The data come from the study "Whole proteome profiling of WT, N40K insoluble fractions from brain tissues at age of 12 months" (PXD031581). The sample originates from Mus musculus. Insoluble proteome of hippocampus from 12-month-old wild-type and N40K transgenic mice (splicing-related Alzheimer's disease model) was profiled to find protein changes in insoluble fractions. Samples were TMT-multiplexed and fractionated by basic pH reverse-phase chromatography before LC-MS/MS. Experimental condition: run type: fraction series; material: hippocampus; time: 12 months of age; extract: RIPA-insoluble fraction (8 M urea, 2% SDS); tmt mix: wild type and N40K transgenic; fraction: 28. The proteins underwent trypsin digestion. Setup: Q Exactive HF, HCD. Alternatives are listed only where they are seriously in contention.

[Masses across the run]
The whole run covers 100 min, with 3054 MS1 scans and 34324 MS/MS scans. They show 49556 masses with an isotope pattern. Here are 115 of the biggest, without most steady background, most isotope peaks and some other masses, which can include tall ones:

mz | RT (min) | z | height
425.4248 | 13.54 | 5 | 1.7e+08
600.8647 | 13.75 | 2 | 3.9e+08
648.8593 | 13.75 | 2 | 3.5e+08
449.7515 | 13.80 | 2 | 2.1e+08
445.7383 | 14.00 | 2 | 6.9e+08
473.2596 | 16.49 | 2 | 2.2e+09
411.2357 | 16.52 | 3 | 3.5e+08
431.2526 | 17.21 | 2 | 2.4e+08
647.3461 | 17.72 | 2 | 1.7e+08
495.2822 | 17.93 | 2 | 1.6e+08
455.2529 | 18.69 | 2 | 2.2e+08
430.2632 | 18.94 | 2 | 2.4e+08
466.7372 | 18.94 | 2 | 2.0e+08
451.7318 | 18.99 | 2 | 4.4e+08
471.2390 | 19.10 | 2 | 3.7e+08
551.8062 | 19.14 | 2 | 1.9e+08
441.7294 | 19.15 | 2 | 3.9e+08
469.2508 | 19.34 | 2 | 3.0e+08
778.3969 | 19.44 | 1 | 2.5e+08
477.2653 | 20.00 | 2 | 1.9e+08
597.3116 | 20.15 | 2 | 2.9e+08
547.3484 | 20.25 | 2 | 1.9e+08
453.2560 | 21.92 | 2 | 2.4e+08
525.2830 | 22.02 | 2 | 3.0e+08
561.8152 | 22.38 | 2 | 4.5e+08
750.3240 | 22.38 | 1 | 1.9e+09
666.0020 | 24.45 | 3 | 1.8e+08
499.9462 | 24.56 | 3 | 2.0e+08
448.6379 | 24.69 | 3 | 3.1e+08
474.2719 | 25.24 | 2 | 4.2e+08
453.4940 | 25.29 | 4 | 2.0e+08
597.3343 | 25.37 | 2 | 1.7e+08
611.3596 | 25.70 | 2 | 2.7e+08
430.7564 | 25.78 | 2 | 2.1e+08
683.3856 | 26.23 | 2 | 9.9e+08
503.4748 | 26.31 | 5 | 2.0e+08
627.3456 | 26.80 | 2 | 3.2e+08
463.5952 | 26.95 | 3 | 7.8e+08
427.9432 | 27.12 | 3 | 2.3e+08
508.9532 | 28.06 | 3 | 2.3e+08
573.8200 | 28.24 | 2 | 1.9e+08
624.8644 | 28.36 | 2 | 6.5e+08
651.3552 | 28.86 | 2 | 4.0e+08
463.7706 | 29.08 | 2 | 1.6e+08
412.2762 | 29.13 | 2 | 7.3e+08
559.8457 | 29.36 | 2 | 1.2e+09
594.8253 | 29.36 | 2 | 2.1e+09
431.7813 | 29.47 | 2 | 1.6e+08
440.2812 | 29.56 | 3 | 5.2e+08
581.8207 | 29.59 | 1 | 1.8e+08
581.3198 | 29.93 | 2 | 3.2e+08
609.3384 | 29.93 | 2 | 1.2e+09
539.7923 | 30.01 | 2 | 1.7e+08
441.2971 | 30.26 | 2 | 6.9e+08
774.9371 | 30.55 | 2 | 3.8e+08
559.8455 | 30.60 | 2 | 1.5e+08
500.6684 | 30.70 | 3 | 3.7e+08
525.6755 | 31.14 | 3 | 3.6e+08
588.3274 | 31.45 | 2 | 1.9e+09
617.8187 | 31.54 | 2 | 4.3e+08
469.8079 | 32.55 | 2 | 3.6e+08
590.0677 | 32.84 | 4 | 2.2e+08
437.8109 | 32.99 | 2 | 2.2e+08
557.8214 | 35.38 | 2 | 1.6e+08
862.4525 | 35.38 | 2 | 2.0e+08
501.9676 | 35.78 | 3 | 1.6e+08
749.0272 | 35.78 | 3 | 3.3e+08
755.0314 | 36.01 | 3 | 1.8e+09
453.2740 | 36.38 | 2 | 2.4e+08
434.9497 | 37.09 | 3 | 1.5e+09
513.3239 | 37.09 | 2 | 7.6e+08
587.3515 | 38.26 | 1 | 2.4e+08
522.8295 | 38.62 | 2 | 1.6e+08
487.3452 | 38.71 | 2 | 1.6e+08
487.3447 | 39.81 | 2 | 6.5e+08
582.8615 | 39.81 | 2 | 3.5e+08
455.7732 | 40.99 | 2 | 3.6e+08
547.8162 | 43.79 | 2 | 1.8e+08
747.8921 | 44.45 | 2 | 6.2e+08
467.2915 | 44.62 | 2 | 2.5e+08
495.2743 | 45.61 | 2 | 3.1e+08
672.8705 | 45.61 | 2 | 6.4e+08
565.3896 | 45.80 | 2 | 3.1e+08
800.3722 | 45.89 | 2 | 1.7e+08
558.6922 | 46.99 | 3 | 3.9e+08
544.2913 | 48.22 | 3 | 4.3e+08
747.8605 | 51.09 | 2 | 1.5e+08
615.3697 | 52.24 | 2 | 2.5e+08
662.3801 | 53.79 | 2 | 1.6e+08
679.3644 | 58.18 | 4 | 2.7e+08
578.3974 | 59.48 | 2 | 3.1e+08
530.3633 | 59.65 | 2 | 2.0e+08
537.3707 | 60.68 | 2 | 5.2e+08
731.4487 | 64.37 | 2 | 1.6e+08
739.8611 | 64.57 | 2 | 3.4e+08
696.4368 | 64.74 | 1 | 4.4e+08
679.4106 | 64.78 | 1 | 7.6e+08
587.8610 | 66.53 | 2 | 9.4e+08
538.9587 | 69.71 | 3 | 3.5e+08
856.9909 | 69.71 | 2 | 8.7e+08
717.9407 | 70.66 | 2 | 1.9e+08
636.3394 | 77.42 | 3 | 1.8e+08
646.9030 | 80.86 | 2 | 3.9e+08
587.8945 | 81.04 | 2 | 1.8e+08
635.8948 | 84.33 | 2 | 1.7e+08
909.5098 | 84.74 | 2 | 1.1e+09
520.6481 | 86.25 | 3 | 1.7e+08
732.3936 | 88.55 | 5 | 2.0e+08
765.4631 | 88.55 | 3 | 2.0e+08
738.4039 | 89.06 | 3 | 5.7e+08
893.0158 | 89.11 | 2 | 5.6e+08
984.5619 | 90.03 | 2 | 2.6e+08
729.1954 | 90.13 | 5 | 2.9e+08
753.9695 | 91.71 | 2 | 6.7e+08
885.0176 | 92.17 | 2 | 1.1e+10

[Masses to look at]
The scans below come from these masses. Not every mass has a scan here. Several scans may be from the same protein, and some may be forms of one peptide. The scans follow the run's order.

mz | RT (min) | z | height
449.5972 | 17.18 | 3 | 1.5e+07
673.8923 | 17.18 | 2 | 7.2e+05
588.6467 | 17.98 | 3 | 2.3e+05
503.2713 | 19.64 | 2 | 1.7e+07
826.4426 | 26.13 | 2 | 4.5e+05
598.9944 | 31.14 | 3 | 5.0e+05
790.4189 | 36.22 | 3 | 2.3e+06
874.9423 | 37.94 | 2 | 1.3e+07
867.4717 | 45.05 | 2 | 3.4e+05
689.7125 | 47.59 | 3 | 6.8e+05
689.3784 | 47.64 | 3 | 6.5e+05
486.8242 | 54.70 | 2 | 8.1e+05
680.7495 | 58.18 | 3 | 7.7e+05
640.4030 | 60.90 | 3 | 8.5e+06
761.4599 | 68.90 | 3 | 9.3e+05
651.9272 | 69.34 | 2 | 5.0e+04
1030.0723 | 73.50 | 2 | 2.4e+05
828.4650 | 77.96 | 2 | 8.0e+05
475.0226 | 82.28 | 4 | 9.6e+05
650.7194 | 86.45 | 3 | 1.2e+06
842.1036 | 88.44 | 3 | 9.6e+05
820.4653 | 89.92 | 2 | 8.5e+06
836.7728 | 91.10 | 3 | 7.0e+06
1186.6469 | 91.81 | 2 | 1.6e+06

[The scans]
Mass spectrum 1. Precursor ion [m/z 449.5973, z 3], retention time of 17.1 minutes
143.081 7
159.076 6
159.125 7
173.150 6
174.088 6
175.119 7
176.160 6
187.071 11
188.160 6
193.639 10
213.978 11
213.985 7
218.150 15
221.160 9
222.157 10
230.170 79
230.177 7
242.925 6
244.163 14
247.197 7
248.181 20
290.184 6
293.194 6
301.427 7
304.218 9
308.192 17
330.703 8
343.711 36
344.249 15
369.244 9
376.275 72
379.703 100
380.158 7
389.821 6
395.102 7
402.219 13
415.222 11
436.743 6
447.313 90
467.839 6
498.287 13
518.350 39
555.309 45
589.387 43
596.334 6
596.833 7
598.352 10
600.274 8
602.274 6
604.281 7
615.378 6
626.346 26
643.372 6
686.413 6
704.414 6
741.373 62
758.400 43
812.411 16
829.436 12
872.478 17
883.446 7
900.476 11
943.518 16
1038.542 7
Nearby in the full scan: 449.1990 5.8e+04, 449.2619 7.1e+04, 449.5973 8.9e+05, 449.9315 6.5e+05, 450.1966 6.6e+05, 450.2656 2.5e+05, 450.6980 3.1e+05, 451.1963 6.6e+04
Peptide call: [TMT6plex]-REGADAAAK[TMT6plex]
Est. probability: 99%
Labelled peaks:
m/z 379.70: b5++
m/z 447.31: y2
m/z 230.17: cleaved tag
m/z 376.28: y1
m/z 741.37: b5-NH3
m/z 555.31: b3-NH3
m/z 589.39: y4
m/z 758.40: b5
m/z 518.35: y3
m/z 626.35: b4-NH3
m/z 872.48: a7
m/z 812.41: b6-NH3
m/z 498.29: b2-NH3
m/z 829.44: b6
m/z 415.22: b6++
m/z 187.07: EG internal
m/z 900.48: b7
m/z 193.64: b1++
m/z 143.08: AA internal
m/z 883.45: b7-NH3
m/z 159.08: EG-CO internal
m/z 704.41: y5
m/z 615.38: a4
m/z 643.37: b4

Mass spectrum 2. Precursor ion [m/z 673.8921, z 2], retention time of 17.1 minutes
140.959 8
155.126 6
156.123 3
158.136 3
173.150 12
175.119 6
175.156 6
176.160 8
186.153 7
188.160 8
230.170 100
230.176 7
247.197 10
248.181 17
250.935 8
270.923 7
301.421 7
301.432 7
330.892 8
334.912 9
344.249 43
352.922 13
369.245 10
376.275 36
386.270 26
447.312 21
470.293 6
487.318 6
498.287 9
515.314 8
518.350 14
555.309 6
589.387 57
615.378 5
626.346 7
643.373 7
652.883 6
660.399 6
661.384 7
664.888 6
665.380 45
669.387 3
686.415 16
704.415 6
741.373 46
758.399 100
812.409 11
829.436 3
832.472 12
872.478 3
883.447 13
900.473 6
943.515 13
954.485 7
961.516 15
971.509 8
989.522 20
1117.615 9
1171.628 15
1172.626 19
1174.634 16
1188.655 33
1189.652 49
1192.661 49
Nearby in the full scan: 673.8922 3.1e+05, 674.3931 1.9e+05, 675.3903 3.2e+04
Same neutral mass as scan 1, at another charge and at about the same time. The peaks in common include scan 1's b5, b6, b7, y1, y2, y3, y4 and y5.
Peptide call: [TMT6plex]-REGADAAAK[TMT6plex]
Est. probability: 99%
Labelled peaks:
m/z 230.17: cleaved tag
m/z 758.40: b5
m/z 589.39: y4
m/z 741.37: b5-NH3
m/z 665.38: precursor-NH3++
m/z 376.28: y1
m/z 386.27: b1
m/z 447.31: y2
m/z 961.52: y8
m/z 518.35: y3
m/z 883.45: b7-NH3
m/z 943.52: a8
m/z 832.47: y7
m/z 812.41: b6-NH3
m/z 498.29: b2-NH3
m/z 515.31: b2
m/z 971.51: b8
m/z 643.37: b4
m/z 954.49: b8-NH3
m/z 626.35: b4-NH3
m/z 664.89: precursor-H2O++
m/z 487.32: a2
m/z 900.47: b7
m/z 555.31: b3-NH3
m/z 704.42: y5
m/z 615.38: a4
m/z 872.48: a7
m/z 829.44: b6

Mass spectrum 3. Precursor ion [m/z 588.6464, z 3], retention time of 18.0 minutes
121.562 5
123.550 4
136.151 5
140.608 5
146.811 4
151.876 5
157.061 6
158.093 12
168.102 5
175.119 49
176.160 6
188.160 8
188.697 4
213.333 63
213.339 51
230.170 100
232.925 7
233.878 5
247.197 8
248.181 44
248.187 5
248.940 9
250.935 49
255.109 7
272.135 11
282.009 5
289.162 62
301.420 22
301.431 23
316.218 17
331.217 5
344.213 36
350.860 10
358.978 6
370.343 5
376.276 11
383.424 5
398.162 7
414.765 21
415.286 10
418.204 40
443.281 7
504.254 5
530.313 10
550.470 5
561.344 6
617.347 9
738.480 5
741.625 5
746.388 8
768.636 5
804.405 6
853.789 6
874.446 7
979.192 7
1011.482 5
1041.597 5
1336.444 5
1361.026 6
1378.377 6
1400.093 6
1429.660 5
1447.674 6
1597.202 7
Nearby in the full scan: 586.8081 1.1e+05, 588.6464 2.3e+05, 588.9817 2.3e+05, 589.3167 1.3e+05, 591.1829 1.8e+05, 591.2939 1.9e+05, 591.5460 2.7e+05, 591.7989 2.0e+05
Peptide call: [TMT6plex]-NVSSEQK[TMT6plex]DENR
Est. probability: 99%
Labelled peaks:
m/z 230.17: cleaved tag
m/z 289.16: y2
m/z 175.12: y1
m/z 418.20: y3
m/z 344.21: b1
m/z 316.22: a1
m/z 158.09: y1-NH3
m/z 272.14: y2-NH3
m/z 415.29: a2
m/z 530.31: b3
m/z 617.35: b4
m/z 746.39: b5
m/z 443.28: b2
m/z 874.45: b6

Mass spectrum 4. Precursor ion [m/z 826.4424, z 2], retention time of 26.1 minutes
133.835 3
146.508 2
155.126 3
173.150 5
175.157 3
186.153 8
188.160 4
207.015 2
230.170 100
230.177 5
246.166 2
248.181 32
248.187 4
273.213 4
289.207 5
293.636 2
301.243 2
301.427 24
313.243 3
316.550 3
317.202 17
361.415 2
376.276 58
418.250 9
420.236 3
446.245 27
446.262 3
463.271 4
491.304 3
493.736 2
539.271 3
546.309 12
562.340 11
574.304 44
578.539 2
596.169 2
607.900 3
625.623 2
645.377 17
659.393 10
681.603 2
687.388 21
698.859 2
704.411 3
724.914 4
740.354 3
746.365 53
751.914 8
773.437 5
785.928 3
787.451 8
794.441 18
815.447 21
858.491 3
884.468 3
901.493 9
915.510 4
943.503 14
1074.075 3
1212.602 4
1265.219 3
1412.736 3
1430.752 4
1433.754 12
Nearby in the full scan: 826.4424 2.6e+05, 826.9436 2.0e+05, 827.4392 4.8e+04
Peptide call: [TMT6plex]-SEQIQQM[Oxidation]ADK[TMT6plex]
Est. probability: 99%
Labelled peaks:
m/z 230.17: cleaved tag
m/z 376.28: y1
m/z 574.30: b3
m/z 446.25: b2
m/z 815.45: b5
m/z 687.39: b4
m/z 794.44: precursor-CH4SO++
m/z 317.20: b1
m/z 645.38: y4-CH4SO
m/z 943.50: b6
m/z 546.31: a3
m/z 562.34: y3
m/z 659.39: a4
m/z 901.49: y6-CH4SO
m/z 418.25: a2
m/z 787.45: a5
m/z 773.44: y5-CH4SO
m/z 289.21: a1
m/z 915.51: a6
m/z 1212.60: b9-CH4SO
m/z 491.30: y2

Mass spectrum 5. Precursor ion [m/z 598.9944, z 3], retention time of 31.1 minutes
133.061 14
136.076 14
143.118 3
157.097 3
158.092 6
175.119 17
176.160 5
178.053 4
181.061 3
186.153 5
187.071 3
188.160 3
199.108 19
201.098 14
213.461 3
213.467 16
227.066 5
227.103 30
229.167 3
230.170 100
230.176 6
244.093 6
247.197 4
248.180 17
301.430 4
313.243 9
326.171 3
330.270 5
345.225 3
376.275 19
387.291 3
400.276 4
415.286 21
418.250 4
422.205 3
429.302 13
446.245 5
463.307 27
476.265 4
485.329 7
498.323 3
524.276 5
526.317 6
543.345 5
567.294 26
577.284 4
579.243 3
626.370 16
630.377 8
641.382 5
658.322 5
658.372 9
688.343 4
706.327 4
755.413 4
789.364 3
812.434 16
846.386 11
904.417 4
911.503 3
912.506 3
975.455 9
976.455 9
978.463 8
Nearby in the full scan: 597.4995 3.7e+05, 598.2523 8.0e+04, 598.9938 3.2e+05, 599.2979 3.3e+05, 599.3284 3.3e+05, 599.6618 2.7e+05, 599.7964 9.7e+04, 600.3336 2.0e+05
Peptide call: DQGK[TMT6plex]PEVGEYSK[TMT6plex]
Est. probability: 99%
Labelled peaks:
m/z 230.17: cleaved tag
m/z 463.31: y2
m/z 376.28: y1
m/z 812.43: y5
m/z 626.37: y3
m/z 136.08: imm(Y)
m/z 658.37: b4
m/z 630.38: a4
m/z 244.09: b2
m/z 227.07: b2-NH3
m/z 658.32: b10-NH3++
m/z 543.35: QGK[TMT6plex] internal
m/z 641.38: GK[TMT6plex]PE internal
m/z 326.17: PEV internal
m/z 911.50: y6

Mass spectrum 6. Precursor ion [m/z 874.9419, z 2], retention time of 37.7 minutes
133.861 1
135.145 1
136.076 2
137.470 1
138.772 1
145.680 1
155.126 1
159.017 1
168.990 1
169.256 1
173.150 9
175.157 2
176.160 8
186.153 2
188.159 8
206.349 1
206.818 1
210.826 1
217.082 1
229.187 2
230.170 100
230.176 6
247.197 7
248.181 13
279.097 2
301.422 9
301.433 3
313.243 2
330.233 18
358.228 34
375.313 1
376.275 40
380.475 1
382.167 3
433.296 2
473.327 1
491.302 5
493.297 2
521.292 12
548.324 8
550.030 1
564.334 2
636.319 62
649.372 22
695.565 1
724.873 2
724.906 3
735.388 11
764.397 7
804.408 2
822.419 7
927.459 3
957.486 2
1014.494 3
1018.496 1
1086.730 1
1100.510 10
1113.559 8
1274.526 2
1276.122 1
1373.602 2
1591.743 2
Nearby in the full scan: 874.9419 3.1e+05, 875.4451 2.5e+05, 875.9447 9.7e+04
Peptide call: [TMT6plex]-QYDVSYDTGDK[TMT6plex]
Est. probability: 99%
Labelled peaks:
m/z 230.17: cleaved tag
m/z 636.32: b3
m/z 376.28: y1
m/z 358.23: b1
m/z 649.37: y4
m/z 330.23: a1
m/z 521.29: b2
m/z 735.39: b4
m/z 1100.51: b7
m/z 1113.56: y8
m/z 548.32: y3
m/z 764.40: y5
m/z 822.42: b5
m/z 491.30: y2
m/z 1014.49: y7
m/z 927.46: y6
m/z 136.08: imm(Y)
m/z 804.41: b5-H2O
m/z 1373.60: b10
m/z 493.30: a2
m/z 279.10: YD internal
m/z 217.08: DT internal

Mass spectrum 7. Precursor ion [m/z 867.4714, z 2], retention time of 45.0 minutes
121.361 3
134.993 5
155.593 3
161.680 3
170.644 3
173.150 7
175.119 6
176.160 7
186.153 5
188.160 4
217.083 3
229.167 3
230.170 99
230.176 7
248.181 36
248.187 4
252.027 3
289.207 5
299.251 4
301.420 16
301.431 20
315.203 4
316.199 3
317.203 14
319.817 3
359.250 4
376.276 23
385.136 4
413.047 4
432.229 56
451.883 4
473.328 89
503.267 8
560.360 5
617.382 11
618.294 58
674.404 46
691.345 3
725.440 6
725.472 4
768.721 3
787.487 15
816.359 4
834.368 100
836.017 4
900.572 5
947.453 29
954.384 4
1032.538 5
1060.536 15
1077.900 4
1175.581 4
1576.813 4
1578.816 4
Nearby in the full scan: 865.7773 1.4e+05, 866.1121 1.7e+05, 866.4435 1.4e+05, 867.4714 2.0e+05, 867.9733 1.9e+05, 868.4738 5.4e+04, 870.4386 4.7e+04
Peptide call: [TMT6plex]-SDAN[Deamidated]TDLIGGSPK[TMT6plex]
Est. probability: 99%
Labelled peaks:
m/z 834.37: b6
m/z 230.17: cleaved tag
m/z 473.33: y2
m/z 618.29: b4
m/z 432.23: b2
m/z 674.40: y5
m/z 947.45: b7
m/z 376.28: y1
m/z 1060.54: b8
m/z 787.49: y6
m/z 317.20: b1
m/z 617.38: y4
m/z 503.27: b3
m/z 560.36: y3
m/z 289.21: a1
m/z 900.57: y7
m/z 1032.54: a8
m/z 359.25: y1-NH3
m/z 816.36: b6-H2O
m/z 217.08: N[Deamidated]T internal

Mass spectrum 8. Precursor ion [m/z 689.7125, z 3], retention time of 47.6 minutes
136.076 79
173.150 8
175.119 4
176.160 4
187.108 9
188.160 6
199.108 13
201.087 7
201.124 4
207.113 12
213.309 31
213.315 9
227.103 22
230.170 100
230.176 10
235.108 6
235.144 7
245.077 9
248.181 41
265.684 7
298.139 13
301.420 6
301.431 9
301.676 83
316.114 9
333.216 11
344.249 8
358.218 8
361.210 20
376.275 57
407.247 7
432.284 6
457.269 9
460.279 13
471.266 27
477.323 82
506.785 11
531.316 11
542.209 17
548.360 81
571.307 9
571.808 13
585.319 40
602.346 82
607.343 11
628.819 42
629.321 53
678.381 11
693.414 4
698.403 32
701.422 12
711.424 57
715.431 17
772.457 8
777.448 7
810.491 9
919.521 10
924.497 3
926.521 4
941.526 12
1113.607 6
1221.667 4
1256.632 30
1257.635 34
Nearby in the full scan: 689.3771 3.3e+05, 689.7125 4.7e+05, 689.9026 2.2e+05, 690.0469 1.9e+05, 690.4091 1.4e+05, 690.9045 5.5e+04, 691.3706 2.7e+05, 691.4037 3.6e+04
Peptide call: [TMT6plex]-RTDIPEAEDVYATK[TMT6plex] at M+1
Est. probability: 99%
Labelled peaks:
m/z 230.17: cleaved tag
m/z 301.68: b3++
m/z 477.32: y2
m/z 602.35: b3
m/z 548.36: y3
m/z 136.08: imm(Y)
m/z 376.28: y1
m/z 711.42: y4
m/z 629.32: b9++ isotope
m/z 628.82: b9++
m/z 585.32: b3-NH3
m/z 1257.64: b9 isotope
m/z 698.40: b4-NH3
m/z 1256.63: b9
m/z 471.27: b6++
m/z 227.10: PE internal
m/z 715.43: b4
m/z 542.21: PEAED internal
m/z 199.11: PE-CO internal
m/z 298.14: PEA internal
m/z 571.81: b8++ isotope
m/z 207.11: YA-CO internal
m/z 941.53: b6
m/z 506.79: b7++
m/z 245.08: ED internal
m/z 571.31: b8++
m/z 316.11: AED internal
m/z 810.49: y5
m/z 358.22: b4++
m/z 201.09: EA internal
m/z 235.11: YA internal
m/z 693.41: y4-H2O
m/z 924.50: b6-NH3

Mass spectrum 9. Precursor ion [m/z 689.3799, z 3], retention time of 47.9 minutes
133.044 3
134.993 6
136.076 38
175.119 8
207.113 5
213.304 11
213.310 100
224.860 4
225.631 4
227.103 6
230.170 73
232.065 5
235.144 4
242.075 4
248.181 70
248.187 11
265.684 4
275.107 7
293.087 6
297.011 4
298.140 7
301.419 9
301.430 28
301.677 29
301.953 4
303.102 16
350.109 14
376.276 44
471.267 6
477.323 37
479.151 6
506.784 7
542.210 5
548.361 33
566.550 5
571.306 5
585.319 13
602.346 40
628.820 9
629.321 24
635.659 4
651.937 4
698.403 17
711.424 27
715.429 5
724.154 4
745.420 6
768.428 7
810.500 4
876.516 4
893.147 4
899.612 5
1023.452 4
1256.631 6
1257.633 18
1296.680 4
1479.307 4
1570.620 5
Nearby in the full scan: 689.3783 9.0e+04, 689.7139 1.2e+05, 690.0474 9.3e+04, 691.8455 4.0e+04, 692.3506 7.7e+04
Peptide call: [TMT6plex]-RTDIPEAEDVYATK[TMT6plex]
Est. probability: 99%
Labelled peaks:
m/z 230.17: cleaved tag
m/z 376.28: y1
m/z 602.35: b3
m/z 136.08: imm(Y)
m/z 477.32: y2
m/z 548.36: y3
m/z 301.68: b3++
m/z 711.42: y4
m/z 698.40: b4-NH3
m/z 585.32: b3-NH3
m/z 628.82: b9++
m/z 506.78: b7++
m/z 298.14: PEA internal
m/z 471.27: b6++
m/z 1256.63: b9
m/z 715.43: b4
m/z 542.21: PEAED internal
m/z 571.31: b8++
m/z 810.50: y5

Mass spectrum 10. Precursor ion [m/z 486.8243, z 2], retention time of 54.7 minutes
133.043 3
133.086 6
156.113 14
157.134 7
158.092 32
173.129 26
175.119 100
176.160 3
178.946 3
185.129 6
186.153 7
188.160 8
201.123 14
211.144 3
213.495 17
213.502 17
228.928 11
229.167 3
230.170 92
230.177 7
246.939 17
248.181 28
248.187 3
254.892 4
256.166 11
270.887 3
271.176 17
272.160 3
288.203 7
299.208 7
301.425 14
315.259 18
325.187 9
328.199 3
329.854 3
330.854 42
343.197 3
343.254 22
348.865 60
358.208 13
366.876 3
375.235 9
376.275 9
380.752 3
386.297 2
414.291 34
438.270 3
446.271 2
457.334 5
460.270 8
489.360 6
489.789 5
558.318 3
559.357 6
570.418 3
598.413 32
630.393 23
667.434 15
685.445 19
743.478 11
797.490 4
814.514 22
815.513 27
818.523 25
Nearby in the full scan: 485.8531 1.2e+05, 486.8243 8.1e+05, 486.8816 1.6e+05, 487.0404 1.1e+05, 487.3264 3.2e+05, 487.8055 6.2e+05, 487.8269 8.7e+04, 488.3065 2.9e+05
Peptide call: [TMT6plex]-IAAISLR
Est. probability: 90%
Labelled peaks:
m/z 175.12: y1
m/z 230.17: cleaved tag
m/z 414.29: b2
m/z 158.09: y1-NH3
m/z 598.41: b4
m/z 630.39: y6
m/z 343.25: b1
m/z 685.45: b5
m/z 315.26: a1
m/z 271.18: y2-NH3
m/z 667.43: b5-H2O
m/z 358.21: y3-NH3
m/z 256.17: AAI internal
m/z 375.24: y3
m/z 288.20: y2
m/z 559.36: y5
m/z 457.33: a3
m/z 272.16: AIS internal
m/z 570.42: a4
m/z 343.20: AAIS internal
m/z 386.30: a2

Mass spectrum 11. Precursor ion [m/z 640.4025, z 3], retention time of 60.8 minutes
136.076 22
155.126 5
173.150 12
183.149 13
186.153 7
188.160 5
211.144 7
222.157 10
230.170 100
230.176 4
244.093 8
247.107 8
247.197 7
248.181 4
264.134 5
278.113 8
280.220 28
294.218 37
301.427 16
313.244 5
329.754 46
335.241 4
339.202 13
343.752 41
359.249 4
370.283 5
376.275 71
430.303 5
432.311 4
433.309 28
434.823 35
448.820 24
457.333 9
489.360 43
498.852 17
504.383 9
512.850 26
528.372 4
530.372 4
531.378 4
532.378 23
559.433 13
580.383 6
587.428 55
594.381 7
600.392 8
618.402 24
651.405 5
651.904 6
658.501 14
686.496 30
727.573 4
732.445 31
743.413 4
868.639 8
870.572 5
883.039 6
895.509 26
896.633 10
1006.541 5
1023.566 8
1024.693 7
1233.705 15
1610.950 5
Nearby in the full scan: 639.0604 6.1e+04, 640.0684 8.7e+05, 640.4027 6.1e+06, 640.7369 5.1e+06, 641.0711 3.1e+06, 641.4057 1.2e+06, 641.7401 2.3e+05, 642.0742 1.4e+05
Peptide call: [TMT6plex]-K[TMT6plex]VPLQYNELK[TMT6plex]
Est. probability: 99%
Labelled peaks:
m/z 230.17: cleaved tag
m/z 376.28: y1
m/z 587.43: b1
m/z 489.36: y2
m/z 343.75: b2++
m/z 294.22: b1++
m/z 732.45: y4
m/z 686.50: b2
m/z 895.51: y5
m/z 512.85: b5++
m/z 448.82: b4++
m/z 618.40: y3
m/z 136.08: imm(Y)
m/z 1233.71: y8
m/z 658.50: a2
m/z 339.20: PLQ internal
m/z 183.15: PL-CO internal
m/z 559.43: a1
m/z 896.63: b4
m/z 278.11: YN internal
m/z 1023.57: y6
m/z 600.39: y3-H2O
m/z 244.09: NE internal
m/z 868.64: a4
m/z 1024.69: b5
m/z 211.14: PL internal
m/z 594.38: b6++
m/z 651.90: b7++ isotope
m/z 651.41: b7++
m/z 1006.54: y6-NH3
m/z 335.24: b2-NH3++
m/z 359.25: y1-NH3

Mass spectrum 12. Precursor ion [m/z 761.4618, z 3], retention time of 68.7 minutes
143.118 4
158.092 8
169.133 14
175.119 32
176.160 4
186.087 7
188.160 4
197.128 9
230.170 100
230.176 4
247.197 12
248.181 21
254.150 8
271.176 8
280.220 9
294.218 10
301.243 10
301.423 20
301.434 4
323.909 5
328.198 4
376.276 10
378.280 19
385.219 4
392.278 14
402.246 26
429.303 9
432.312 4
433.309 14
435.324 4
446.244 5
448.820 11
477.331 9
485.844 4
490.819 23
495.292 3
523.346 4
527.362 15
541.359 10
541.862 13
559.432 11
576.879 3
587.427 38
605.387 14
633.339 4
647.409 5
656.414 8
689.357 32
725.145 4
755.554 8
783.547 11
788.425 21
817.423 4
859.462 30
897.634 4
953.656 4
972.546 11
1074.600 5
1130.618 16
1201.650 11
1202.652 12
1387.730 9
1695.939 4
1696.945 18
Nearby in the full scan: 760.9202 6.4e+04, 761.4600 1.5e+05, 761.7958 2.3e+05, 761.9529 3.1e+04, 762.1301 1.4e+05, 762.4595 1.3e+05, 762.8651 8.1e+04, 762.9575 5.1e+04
Peptide call: [TMT6plex]-K[TMT6plex]PVLGQAGTLAVGTEGGLR
Est. probability: 99%
Labelled peaks:
m/z 230.17: cleaved tag
m/z 587.43: b1
m/z 175.12: y1
m/z 689.36: y7
m/z 859.46: y9
m/z 402.25: y4
m/z 788.43: y8
m/z 1130.62: y12
m/z 605.39: b8++
m/z 392.28: b3++
m/z 169.13: PV-CO internal
m/z 541.86: b6++ isotope
m/z 1202.65: y13 isotope
m/z 1201.65: y13
m/z 972.55: y10
m/z 448.82: b4++
m/z 783.55: b3
m/z 559.43: a1
m/z 541.36: b6++
m/z 294.22: b1++
m/z 197.13: PV internal
m/z 477.33: b5++
m/z 158.09: y1-NH3
m/z 755.55: a3
m/z 271.18: y2-NH3
m/z 186.09: GQ internal
m/z 385.22: y4-NH3
m/z 953.66: b5
m/z 1695.94: y18
m/z 328.20: y3-NH3
m/z 576.88: b7++
m/z 495.29: PVLGQ internal

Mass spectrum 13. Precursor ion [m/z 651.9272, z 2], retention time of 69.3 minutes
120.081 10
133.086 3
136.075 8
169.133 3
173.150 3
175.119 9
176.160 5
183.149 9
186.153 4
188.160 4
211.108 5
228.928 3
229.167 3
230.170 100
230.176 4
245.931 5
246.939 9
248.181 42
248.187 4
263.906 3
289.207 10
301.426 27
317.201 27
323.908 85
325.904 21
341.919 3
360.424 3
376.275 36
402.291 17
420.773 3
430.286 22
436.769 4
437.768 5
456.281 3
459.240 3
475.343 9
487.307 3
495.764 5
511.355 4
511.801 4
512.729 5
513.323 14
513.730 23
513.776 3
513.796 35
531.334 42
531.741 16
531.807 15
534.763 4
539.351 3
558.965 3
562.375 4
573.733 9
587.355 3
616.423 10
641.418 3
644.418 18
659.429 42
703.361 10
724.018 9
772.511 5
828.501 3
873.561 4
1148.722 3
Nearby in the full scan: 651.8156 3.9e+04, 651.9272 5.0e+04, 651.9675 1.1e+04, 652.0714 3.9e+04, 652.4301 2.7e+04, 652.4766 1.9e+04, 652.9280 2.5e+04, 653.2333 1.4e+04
Peptide call: [TMT6plex]-SITLPSVK[TMT6plex]
Est. probability: 99%
Labelled peaks:
m/z 230.17: cleaved tag
m/z 531.33: b3
m/z 659.43: y4
m/z 376.28: y1
m/z 317.20: b1
m/z 430.29: b2
m/z 644.42: b4
m/z 402.29: a2
m/z 513.32: b3-H2O
m/z 616.42: a4
m/z 289.21: a1
m/z 475.34: y2
m/z 772.51: y5
m/z 873.56: y6
m/z 562.38: y3
m/z 828.50: b6
m/z 641.42: y4-H2O

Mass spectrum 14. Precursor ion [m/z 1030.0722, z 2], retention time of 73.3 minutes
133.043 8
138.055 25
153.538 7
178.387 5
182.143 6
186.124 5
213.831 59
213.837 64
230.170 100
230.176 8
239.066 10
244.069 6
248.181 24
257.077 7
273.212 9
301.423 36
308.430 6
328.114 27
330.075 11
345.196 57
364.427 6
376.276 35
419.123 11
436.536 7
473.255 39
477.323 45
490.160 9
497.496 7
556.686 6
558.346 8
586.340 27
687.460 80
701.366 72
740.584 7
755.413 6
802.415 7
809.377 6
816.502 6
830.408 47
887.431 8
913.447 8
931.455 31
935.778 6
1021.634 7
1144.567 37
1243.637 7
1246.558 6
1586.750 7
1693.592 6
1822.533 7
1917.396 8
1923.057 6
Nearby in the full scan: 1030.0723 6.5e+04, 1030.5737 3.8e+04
Peptide call: [TMT6plex]-DQLDETVNVEPLTK[TMT6plex]
Est. probability: 99%
Labelled peaks:
m/z 230.17: cleaved tag
m/z 687.46: y4
m/z 701.37: b4
m/z 345.20: b1
m/z 830.41: b5
m/z 477.32: y2
m/z 473.26: b2
m/z 1144.57: b8
m/z 376.28: y1
m/z 931.46: b6
m/z 586.34: b3
m/z 913.45: b6-H2O
m/z 558.35: a3
m/z 1243.64: b9
m/z 802.42: a5
m/z 816.50: y5

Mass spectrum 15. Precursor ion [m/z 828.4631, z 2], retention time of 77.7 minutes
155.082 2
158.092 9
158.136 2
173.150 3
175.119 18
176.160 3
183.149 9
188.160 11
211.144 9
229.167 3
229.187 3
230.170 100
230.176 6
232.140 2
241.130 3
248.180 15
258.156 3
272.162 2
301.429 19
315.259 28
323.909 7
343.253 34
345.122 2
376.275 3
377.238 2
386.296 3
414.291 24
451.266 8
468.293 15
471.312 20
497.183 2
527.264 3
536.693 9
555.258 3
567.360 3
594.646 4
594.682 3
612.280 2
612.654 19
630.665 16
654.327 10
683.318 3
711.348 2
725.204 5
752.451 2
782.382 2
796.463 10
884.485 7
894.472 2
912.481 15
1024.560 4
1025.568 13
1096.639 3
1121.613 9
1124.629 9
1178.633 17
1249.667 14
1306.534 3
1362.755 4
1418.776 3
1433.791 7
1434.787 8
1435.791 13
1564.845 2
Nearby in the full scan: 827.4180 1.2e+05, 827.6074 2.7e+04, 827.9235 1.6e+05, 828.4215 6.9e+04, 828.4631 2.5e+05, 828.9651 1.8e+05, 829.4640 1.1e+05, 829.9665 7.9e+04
Peptide call: [TMT6plex]-LAGPPSC[Carbamidomethyl]IVPLM[Oxidation]R
Est. probability: 99%
Labelled peaks:
m/z 230.17: cleaved tag
m/z 343.25: b1
m/z 315.26: a1
m/z 414.29: b2
m/z 471.31: b3
m/z 175.12: y1
m/z 1178.63: y11-CH4SO
m/z 912.48: b7
m/z 468.29: y4-CH4SO
m/z 1249.67: y12-CH4SO
m/z 1025.57: b8
m/z 654.33: PPSC[Carbamidomethyl]IV internal
m/z 796.46: precursor-CH4SO++
m/z 158.09: y1-NH3
m/z 1124.63: b9
m/z 1121.61: y10-CH4SO
m/z 884.49: a7
m/z 1024.56: y9-CH4SO
m/z 386.30: a2
m/z 567.36: y5-CH4SO
m/z 258.16: y2-CH4SO
m/z 1096.64: a9
m/z 555.26: PPSC[Carbamidomethyl]I internal
m/z 894.47: b7-H2O
m/z 345.12: PSC[Carbamidomethyl] internal
m/z 752.45: b6

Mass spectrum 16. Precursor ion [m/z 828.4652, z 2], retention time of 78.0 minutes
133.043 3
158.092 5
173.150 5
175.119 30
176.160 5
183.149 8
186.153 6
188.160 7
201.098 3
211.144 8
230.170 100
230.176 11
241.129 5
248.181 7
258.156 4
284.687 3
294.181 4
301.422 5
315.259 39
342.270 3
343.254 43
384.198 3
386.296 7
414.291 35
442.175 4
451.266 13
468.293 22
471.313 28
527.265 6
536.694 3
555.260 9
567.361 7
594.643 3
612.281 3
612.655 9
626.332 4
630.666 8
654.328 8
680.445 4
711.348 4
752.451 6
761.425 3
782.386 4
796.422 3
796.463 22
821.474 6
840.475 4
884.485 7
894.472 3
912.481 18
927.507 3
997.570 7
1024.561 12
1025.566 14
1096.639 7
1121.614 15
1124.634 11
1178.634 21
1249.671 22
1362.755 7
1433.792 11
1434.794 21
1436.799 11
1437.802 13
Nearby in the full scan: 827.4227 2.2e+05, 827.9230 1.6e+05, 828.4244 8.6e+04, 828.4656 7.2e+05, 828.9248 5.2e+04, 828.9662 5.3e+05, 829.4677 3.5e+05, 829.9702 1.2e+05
The same precursor as scan 15 and at about the same time. Shared peaks include that scan's b1, b2, b3, b6, b7, b8, b9 and y1.
Peptide call: [TMT6plex]-LAGPPSC[Carbamidomethyl]IVPLM[Oxidation]R
Est. probability: 99%
Labelled peaks:
m/z 230.17: cleaved tag
m/z 343.25: b1
m/z 315.26: a1
m/z 414.29: b2
m/z 175.12: y1
m/z 471.31: b3
m/z 468.29: y4-CH4SO
m/z 1249.67: y12-CH4SO
m/z 796.46: precursor-CH4SO++
m/z 1178.63: y11-CH4SO
m/z 912.48: b7
m/z 1121.61: y10-CH4SO
m/z 1025.57: b8
m/z 1024.56: y9-CH4SO
m/z 1124.63: b9
m/z 555.26: PPSC[Carbamidomethyl]I internal
m/z 654.33: PPSC[Carbamidomethyl]IV internal
m/z 884.49: a7
m/z 997.57: a8
m/z 386.30: a2
m/z 567.36: y5-CH4SO
m/z 1096.64: a9
m/z 752.45: b6
m/z 158.09: y1-NH3
m/z 258.16: y2-CH4SO
m/z 442.18: PPSC[Carbamidomethyl] internal
m/z 680.45: y6-CH4SO
m/z 840.48: y7-CH4SO
m/z 133.04: imm(C(cam))
m/z 927.51: y8-CH4SO
m/z 894.47: b7-H2O

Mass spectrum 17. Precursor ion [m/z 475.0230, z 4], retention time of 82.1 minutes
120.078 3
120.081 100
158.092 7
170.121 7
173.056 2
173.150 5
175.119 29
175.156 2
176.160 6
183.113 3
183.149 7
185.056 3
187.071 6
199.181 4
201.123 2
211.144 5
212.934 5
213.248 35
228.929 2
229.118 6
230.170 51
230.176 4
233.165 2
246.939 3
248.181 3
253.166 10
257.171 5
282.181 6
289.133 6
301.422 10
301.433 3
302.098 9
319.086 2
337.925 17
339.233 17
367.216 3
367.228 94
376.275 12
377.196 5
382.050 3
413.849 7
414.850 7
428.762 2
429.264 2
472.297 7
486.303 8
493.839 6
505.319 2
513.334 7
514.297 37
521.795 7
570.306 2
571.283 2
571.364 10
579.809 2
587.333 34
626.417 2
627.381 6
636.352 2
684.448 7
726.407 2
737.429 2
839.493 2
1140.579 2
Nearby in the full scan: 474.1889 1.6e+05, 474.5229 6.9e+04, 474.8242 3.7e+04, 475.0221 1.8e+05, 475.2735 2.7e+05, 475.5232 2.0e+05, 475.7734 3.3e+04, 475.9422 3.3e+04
Peptide call: [TMT6plex]-HFLLDGELRPLAMR
Est. probability: 99%
Labelled peaks:
m/z 120.08: imm(F)
m/z 367.23: b1
m/z 230.17: cleaved tag
m/z 514.30: b2
m/z 587.33: y5
m/z 175.12: y1
m/z 339.23: a1
m/z 302.10: DGE internal
m/z 486.30: a2
m/z 521.80: y9++
m/z 158.09: y1-NH3
m/z 183.15: PL-CO internal
m/z 289.13: y2-NH3
m/z 627.38: b3
m/z 187.07: GE internal
m/z 229.12: LD internal
m/z 282.18: PLA internal
m/z 211.14: PL internal
m/z 377.20: y3
m/z 201.12: LD-CO internal
m/z 173.06: DG internal
m/z 726.41: y6-NH3
m/z 1140.58: y10-NH3
m/z 428.76: y7++
m/z 570.31: y5-NH3
m/z 839.49: y7-NH3

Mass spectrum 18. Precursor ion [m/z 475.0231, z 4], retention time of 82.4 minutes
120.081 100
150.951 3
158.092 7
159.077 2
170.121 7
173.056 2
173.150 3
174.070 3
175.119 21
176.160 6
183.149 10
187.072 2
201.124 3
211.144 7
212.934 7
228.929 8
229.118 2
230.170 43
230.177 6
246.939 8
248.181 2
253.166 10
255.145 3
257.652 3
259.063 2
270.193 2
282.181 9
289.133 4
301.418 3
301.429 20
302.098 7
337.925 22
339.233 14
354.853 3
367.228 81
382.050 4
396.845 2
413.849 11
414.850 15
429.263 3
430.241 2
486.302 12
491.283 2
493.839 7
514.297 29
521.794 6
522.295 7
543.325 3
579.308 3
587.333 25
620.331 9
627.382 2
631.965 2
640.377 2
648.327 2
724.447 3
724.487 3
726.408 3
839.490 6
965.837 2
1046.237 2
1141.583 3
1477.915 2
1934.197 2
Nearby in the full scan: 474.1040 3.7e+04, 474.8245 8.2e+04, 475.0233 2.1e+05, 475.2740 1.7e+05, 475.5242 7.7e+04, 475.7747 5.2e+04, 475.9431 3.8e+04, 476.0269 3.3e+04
The same precursor as scan 17 and at about the same time. The peaks in common include that scan's b1, b2, b3, y1, y5 and y9++.
Peptide call: [TMT6plex]-HFLLDGELRPLAMR
Est. probability: 99%
Labelled peaks:
m/z 120.08: imm(F)
m/z 367.23: b1
m/z 230.17: cleaved tag
m/z 514.30: b2
m/z 587.33: y5
m/z 175.12: y1
m/z 339.23: a1
m/z 486.30: a2
m/z 183.15: PL-CO internal
m/z 282.18: PLA internal
m/z 158.09: y1-NH3
m/z 522.30: y9++ isotope
m/z 211.14: PL internal
m/z 302.10: DGE internal
m/z 521.79: y9++
m/z 839.49: y7-NH3
m/z 289.13: y2-NH3
m/z 726.41: y6-NH3
m/z 257.65: b2++
m/z 201.12: LD-CO internal
m/z 579.31: y10++
m/z 159.08: GE-CO internal
m/z 173.06: DG internal
m/z 187.07: GE internal
m/z 627.38: b3
m/z 229.12: LD internal
m/z 270.19: LR internal

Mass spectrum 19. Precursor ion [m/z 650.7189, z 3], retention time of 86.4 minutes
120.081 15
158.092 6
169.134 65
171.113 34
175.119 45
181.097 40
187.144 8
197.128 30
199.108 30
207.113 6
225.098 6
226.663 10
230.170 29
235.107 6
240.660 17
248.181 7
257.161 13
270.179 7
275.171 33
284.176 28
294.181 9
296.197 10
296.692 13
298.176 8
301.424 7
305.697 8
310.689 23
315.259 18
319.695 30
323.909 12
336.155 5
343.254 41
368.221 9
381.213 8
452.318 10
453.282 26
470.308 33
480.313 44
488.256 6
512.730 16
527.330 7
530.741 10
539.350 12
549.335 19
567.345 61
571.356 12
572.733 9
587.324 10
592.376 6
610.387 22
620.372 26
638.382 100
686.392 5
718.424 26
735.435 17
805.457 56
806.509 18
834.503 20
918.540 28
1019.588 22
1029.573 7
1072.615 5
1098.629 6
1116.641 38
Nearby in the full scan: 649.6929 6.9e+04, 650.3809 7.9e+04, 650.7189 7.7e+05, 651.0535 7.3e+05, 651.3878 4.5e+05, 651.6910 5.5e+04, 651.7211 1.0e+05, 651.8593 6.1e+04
Peptide call: [TMT6plex]-LHSAPVPTLSFTPVVR
Est. probability: 99%
Labelled peaks:
m/z 638.38: b4
m/z 169.13: PV-CO internal
m/z 567.35: b3
m/z 805.46: y7
m/z 175.12: y1
m/z 480.31: b2
m/z 343.25: b1
m/z 181.10: PT-H2O internal
m/z 1116.64: y10
m/z 171.11: PT-CO internal
m/z 275.17: b3-H2O++
m/z 470.31: y4
m/z 197.13: PV internal
m/z 319.70: b4++
m/z 199.11: PT internal
m/z 230.17: cleaved tag
m/z 918.54: y8
m/z 284.18: b3++
m/z 453.28: y4-NH3
m/z 718.42: y6
m/z 620.37: b4-H2O
m/z 310.69: b4-H2O++
m/z 610.39: a4
m/z 1019.59: y9
m/z 834.50: b6
m/z 549.34: b3-H2O
m/z 315.26: a1
m/z 806.51: a6
m/z 240.66: b2++
m/z 735.44: b5
m/z 120.08: imm(F)
m/z 257.16: y2-NH3
m/z 571.36: y5
m/z 539.35: a3
m/z 296.20: PVV internal
m/z 452.32: a2
m/z 294.18: PVP internal
m/z 368.22: b5++
m/z 298.18: VPT internal
m/z 158.09: y1-NH3
m/z 207.11: SF-CO internal
m/z 1098.63: y10-H2O
m/z 225.10: HS internal
m/z 235.11: SF internal
m/z 336.16: SFT internal

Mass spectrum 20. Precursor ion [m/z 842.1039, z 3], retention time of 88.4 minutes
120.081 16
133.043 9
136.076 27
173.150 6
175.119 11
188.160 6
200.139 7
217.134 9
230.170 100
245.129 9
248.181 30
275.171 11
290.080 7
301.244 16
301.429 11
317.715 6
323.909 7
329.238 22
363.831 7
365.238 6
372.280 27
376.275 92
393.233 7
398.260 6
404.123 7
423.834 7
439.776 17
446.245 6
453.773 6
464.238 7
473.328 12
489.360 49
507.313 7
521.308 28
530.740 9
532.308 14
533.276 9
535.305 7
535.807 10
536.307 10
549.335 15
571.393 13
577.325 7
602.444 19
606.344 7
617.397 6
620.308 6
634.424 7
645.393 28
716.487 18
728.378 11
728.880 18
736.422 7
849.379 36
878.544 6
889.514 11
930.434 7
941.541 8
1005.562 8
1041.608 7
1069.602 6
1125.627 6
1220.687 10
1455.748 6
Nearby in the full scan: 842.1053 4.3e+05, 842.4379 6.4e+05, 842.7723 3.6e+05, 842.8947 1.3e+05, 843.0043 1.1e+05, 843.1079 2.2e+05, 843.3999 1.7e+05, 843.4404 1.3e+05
Peptide call: [TMT6plex]-YRIPFYM[Oxidation]STDC[Carbamidomethyl]ENLLK[TMT6plex]
Est. probability: 99%
Labelled peaks:
m/z 230.17: cleaved tag
m/z 376.28: y1
m/z 489.36: y2
m/z 645.39: b3-NH3
m/z 136.08: imm(Y)
m/z 602.44: y3
m/z 716.49: y4
m/z 120.08: imm(F)
m/z 549.34: b2
m/z 532.31: b2-NH3
m/z 889.51: b5-NH3
m/z 275.17: b2++
m/z 133.04: imm(C(cam))
m/z 1005.56: y6
m/z 393.23: b1
m/z 404.12: C[Carbamidomethyl]EN internal
m/z 535.31: b6++
m/z 1041.61: a6
m/z 634.42: a3
m/z 1069.60: b6
m/z 365.24: a1
m/z 453.77: b5++
m/z 1455.75: b10-CH4SO

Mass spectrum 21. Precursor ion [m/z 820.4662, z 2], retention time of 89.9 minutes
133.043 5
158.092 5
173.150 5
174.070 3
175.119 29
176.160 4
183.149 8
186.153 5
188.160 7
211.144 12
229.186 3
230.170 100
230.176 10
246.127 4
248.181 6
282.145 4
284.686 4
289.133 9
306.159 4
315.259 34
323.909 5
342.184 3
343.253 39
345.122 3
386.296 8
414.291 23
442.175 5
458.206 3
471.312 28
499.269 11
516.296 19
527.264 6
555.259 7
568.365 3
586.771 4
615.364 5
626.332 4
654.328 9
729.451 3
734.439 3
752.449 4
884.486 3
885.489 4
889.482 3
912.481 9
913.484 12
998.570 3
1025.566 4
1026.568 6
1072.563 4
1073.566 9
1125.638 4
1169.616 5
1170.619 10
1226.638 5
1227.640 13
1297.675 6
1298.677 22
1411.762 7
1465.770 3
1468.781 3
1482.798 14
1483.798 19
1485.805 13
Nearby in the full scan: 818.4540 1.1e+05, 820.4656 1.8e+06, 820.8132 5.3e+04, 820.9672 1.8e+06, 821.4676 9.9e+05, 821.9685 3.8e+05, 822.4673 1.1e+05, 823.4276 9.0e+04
Against scan 15, this peptide measures about 15.99 Da lighter. The peaks in common include that scan's b1, b2, b3, b6, b7, b8 and y1.
Peptide call: [TMT6plex]-LAGPPSC[Carbamidomethyl]IVPLMR
Est. probability: 99%
Labelled peaks:
m/z 230.17: cleaved tag
m/z 343.25: b1
m/z 315.26: a1
m/z 175.12: y1
m/z 471.31: b3
m/z 414.29: b2
m/z 516.30: y4
m/z 211.14: PL internal
m/z 499.27: y4-NH3
m/z 912.48: b7
m/z 289.13: y2-NH3
m/z 654.33: PPSC[Carbamidomethyl]IV internal
m/z 183.15: PL-CO internal
m/z 386.30: a2
m/z 555.26: PPSC[Carbamidomethyl]I internal
m/z 1297.68: y12
m/z 133.04: imm(C(cam))
m/z 442.18: PPSC[Carbamidomethyl] internal
m/z 158.09: y1-NH3
m/z 1226.64: y11
m/z 615.36: y5
m/z 1169.62: y10
m/z 306.16: y2
m/z 752.45: b6
m/z 282.15: PPS internal
m/z 1025.57: b8
m/z 1072.56: y9
m/z 345.12: PSC[Carbamidomethyl] internal
m/z 734.44: b6-H2O
m/z 568.37: b4
m/z 884.49: a7
m/z 458.21: PSC[Carbamidomethyl]I internal
m/z 342.18: PLM internal

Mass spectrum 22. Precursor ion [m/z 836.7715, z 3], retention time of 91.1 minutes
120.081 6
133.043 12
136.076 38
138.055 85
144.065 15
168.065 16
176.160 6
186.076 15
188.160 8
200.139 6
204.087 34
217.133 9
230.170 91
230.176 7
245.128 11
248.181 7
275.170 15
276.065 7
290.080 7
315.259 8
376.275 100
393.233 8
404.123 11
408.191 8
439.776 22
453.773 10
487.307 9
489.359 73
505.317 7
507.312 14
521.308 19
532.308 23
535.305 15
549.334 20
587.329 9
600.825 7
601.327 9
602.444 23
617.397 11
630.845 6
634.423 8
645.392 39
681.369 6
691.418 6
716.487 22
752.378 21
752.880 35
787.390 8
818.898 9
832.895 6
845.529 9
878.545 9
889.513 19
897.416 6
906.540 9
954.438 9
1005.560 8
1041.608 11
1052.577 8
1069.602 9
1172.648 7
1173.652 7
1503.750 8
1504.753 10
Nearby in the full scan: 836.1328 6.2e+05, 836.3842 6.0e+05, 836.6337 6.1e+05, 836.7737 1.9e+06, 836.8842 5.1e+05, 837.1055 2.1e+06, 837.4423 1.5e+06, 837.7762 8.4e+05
Relative to scan 20, this peptide measures about 16.00 Da lighter. The peaks in common include that scan's b5++, b6, b6++, y1, y2, y3, y4 and y6.
Peptide call: [TMT6plex]-YRIPFYMSTDC[Carbamidomethyl]ENLLK[TMT6plex]
Est. probability: 99%
Labelled peaks:
m/z 376.28: y1
m/z 230.17: cleaved tag
m/z 489.36: y2
m/z 645.39: b3-NH3
m/z 136.08: imm(Y)
m/z 752.88: b10++ isotope
m/z 602.44: y3
m/z 532.31: b2-NH3
m/z 716.49: y4
m/z 752.38: b10++
m/z 549.33: b2
m/z 889.51: b5-NH3
m/z 535.31: b6++
m/z 275.17: b2++
m/z 133.04: imm(C(cam))
m/z 1041.61: a6
m/z 404.12: C[Carbamidomethyl]EN internal
m/z 245.13: PF internal
m/z 453.77: b5++
m/z 1504.75: b10 isotope
m/z 906.54: b5
m/z 217.13: PF-CO internal
m/z 601.33: b7++ isotope
m/z 878.55: a5
m/z 1069.60: b6
m/z 845.53: y5
m/z 408.19: PFY internal
m/z 1503.75: b10
m/z 634.42: a3
m/z 1005.56: y6
m/z 1052.58: b6-NH3
m/z 393.23: b1
m/z 290.08: C[Carbamidomethyl]E internal
m/z 600.83: b7++
m/z 276.07: DC[Carbamidomethyl] internal
m/z 120.08: imm(F)

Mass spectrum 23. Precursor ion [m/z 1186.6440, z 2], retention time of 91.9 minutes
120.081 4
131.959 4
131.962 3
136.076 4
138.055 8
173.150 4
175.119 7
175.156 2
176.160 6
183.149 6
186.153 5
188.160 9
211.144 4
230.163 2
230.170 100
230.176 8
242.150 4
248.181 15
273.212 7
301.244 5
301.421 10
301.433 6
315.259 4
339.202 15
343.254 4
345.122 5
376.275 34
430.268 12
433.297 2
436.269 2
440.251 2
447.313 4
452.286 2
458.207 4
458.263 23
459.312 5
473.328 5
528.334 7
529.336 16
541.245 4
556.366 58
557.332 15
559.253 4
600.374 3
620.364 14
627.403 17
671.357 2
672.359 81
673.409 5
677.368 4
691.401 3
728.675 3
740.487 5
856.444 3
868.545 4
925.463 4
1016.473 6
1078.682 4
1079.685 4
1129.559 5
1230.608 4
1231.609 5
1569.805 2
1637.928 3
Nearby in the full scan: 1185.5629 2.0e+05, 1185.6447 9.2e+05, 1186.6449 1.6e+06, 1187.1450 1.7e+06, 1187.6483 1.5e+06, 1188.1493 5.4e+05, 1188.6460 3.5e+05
Peptide call: [TMT6plex]-PMVDPSC[Carbamidomethyl]ITPIQLAPM[Oxidation]K[TMT6plex]
Est. probability: 80%
Lower-ranked matches: [TMT6plex]-PMVDPSC[Carbamidomethyl]ITPIQLAP[Oxidation]MK[TMT6plex] [20%]
The doubt is over which residue is modified.
Labelled peaks under the best match:
m/z 230.17: cleaved tag
m/z 672.36: b4
m/z 556.37: y3-CH4SO
m/z 376.28: y1
m/z 458.26: b2
m/z 627.40: y4-CH4SO
m/z 529.34: a3
m/z 557.33: b3
m/z 339.20: PIQ internal
m/z 620.36: y3
m/z 430.27: a2
m/z 1016.47: b7
m/z 1231.61: b9 isotope
m/z 459.31: y2-CH4SO
m/z 740.49: y5-CH4SO
m/z 1129.56: b8
m/z 345.12: PSC[Carbamidomethyl] internal
m/z 1079.69: y8-CH4SO isotope
m/z 1230.61: b9
m/z 559.25: PSC[Carbamidomethyl]IT internal
m/z 1078.68: y8-CH4SO
m/z 458.21: PSC[Carbamidomethyl]I internal
m/z 868.55: y6-CH4SO
m/z 856.44: b6
m/z 691.40: y4
m/z 440.25: b2-H2O
m/z 452.29: PIQL internal

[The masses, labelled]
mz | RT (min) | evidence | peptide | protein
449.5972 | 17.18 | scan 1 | [TMT6plex]-REGADAAAK[TMT6plex] | Dctn1
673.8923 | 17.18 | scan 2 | [TMT6plex]-REGADAAAK[TMT6plex] | Dctn1
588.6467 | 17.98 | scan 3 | [TMT6plex]-NVSSEQK[TMT6plex]DENR | Mark3
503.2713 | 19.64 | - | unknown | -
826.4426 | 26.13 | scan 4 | [TMT6plex]-SEQIQQM[Oxidation]ADK[TMT6plex] | Cit
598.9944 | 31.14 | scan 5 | DQGK[TMT6plex]PEVGEYSK[TMT6plex] | Cit
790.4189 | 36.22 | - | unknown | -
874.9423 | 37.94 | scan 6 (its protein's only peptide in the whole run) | [TMT6plex]-QYDVSYDTGDK[TMT6plex] | Gad1 (rests on one peptide)
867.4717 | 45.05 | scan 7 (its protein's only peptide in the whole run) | [TMT6plex]-SDAN[Deamidated]TDLIGGSPK[TMT6plex] | Slc16a1 (rests on one peptide)
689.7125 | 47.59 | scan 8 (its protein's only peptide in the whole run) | [TMT6plex]-RTDIPEAEDVYATK[TMT6plex] at M+1 | Lgi4 (rests on one peptide)
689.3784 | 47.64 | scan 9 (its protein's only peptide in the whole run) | [TMT6plex]-RTDIPEAEDVYATK[TMT6plex] | Lgi4 (rests on one peptide)
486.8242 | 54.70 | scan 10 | [TMT6plex]-IAAISLR | Siglec1
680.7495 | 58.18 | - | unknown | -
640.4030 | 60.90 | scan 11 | [TMT6plex]-K[TMT6plex]VPLQYNELK[TMT6plex] | Cit
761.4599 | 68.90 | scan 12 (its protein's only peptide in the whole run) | [TMT6plex]-K[TMT6plex]PVLGQAGTLAVGTEGGLR | Man2c1 (rests on one peptide)
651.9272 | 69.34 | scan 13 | [TMT6plex]-SITLPSVK[TMT6plex] | Siglec1
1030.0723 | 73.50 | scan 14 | [TMT6plex]-DQLDETVNVEPLTK[TMT6plex] | Dctn1
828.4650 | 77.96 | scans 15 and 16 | [TMT6plex]-LAGPPSC[Carbamidomethyl]IVPLM[Oxidation]R | Pak5
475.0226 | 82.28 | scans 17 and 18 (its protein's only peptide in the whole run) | [TMT6plex]-HFLLDGELRPLAMR | Lama3 (rests on one peptide)
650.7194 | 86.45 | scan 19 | [TMT6plex]-LHSAPVPTLSFTPVVR | Siglec1
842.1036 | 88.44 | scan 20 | [TMT6plex]-YRIPFYM[Oxidation]STDC[Carbamidomethyl]ENLLK[TMT6plex] | Mark3 (or a close relative)
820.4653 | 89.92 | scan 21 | [TMT6plex]-LAGPPSC[Carbamidomethyl]IVPLMR | Pak5
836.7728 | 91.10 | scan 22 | [TMT6plex]-YRIPFYMSTDC[Carbamidomethyl]ENLLK[TMT6plex] | Mark3 (or a close relative)
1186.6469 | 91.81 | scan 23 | [TMT6plex]-PMVDPSC[Carbamidomethyl]ITPIQLAPM[Oxidation]K[TMT6plex] (site uncertain) | Pak5

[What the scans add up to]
- Scans 1, 2 and 14: 2 peptides of Dynactin subunit 1 (Dctn1, O08788). These scans cover residues 119-127 and 709-722 of its 1281 residues.
- Scans 3, 20 and 22: 2 peptides of MAP/microtubule affinity-regulating kinase 3 (Mark3, Q03141). These scans cover residues 270-285 and 641-651 of its 753 residues. 1 of the peptides could also come from a close relative.
- Scans 4, 5 and 11: 3 peptides of Citron Rho-interacting kinase (Cit, P49025). These scans cover residues 614-625, 724-733 and 1279-1288 of its 2055 residues.
- Scans 10, 13 and 19: 3 peptides of Sialoadhesin (Siglec1, Q62230). These scans cover residues 943-949, 1129-1136 and 1486-1501 of its 1695 residues.
- Scans 15, 16, 21 and 23: 2 peptides of Serine/threonine-protein kinase PAK 5 (Pak5, Q8C015). These scans cover residues 52-68 and 702-714 of its 719 residues.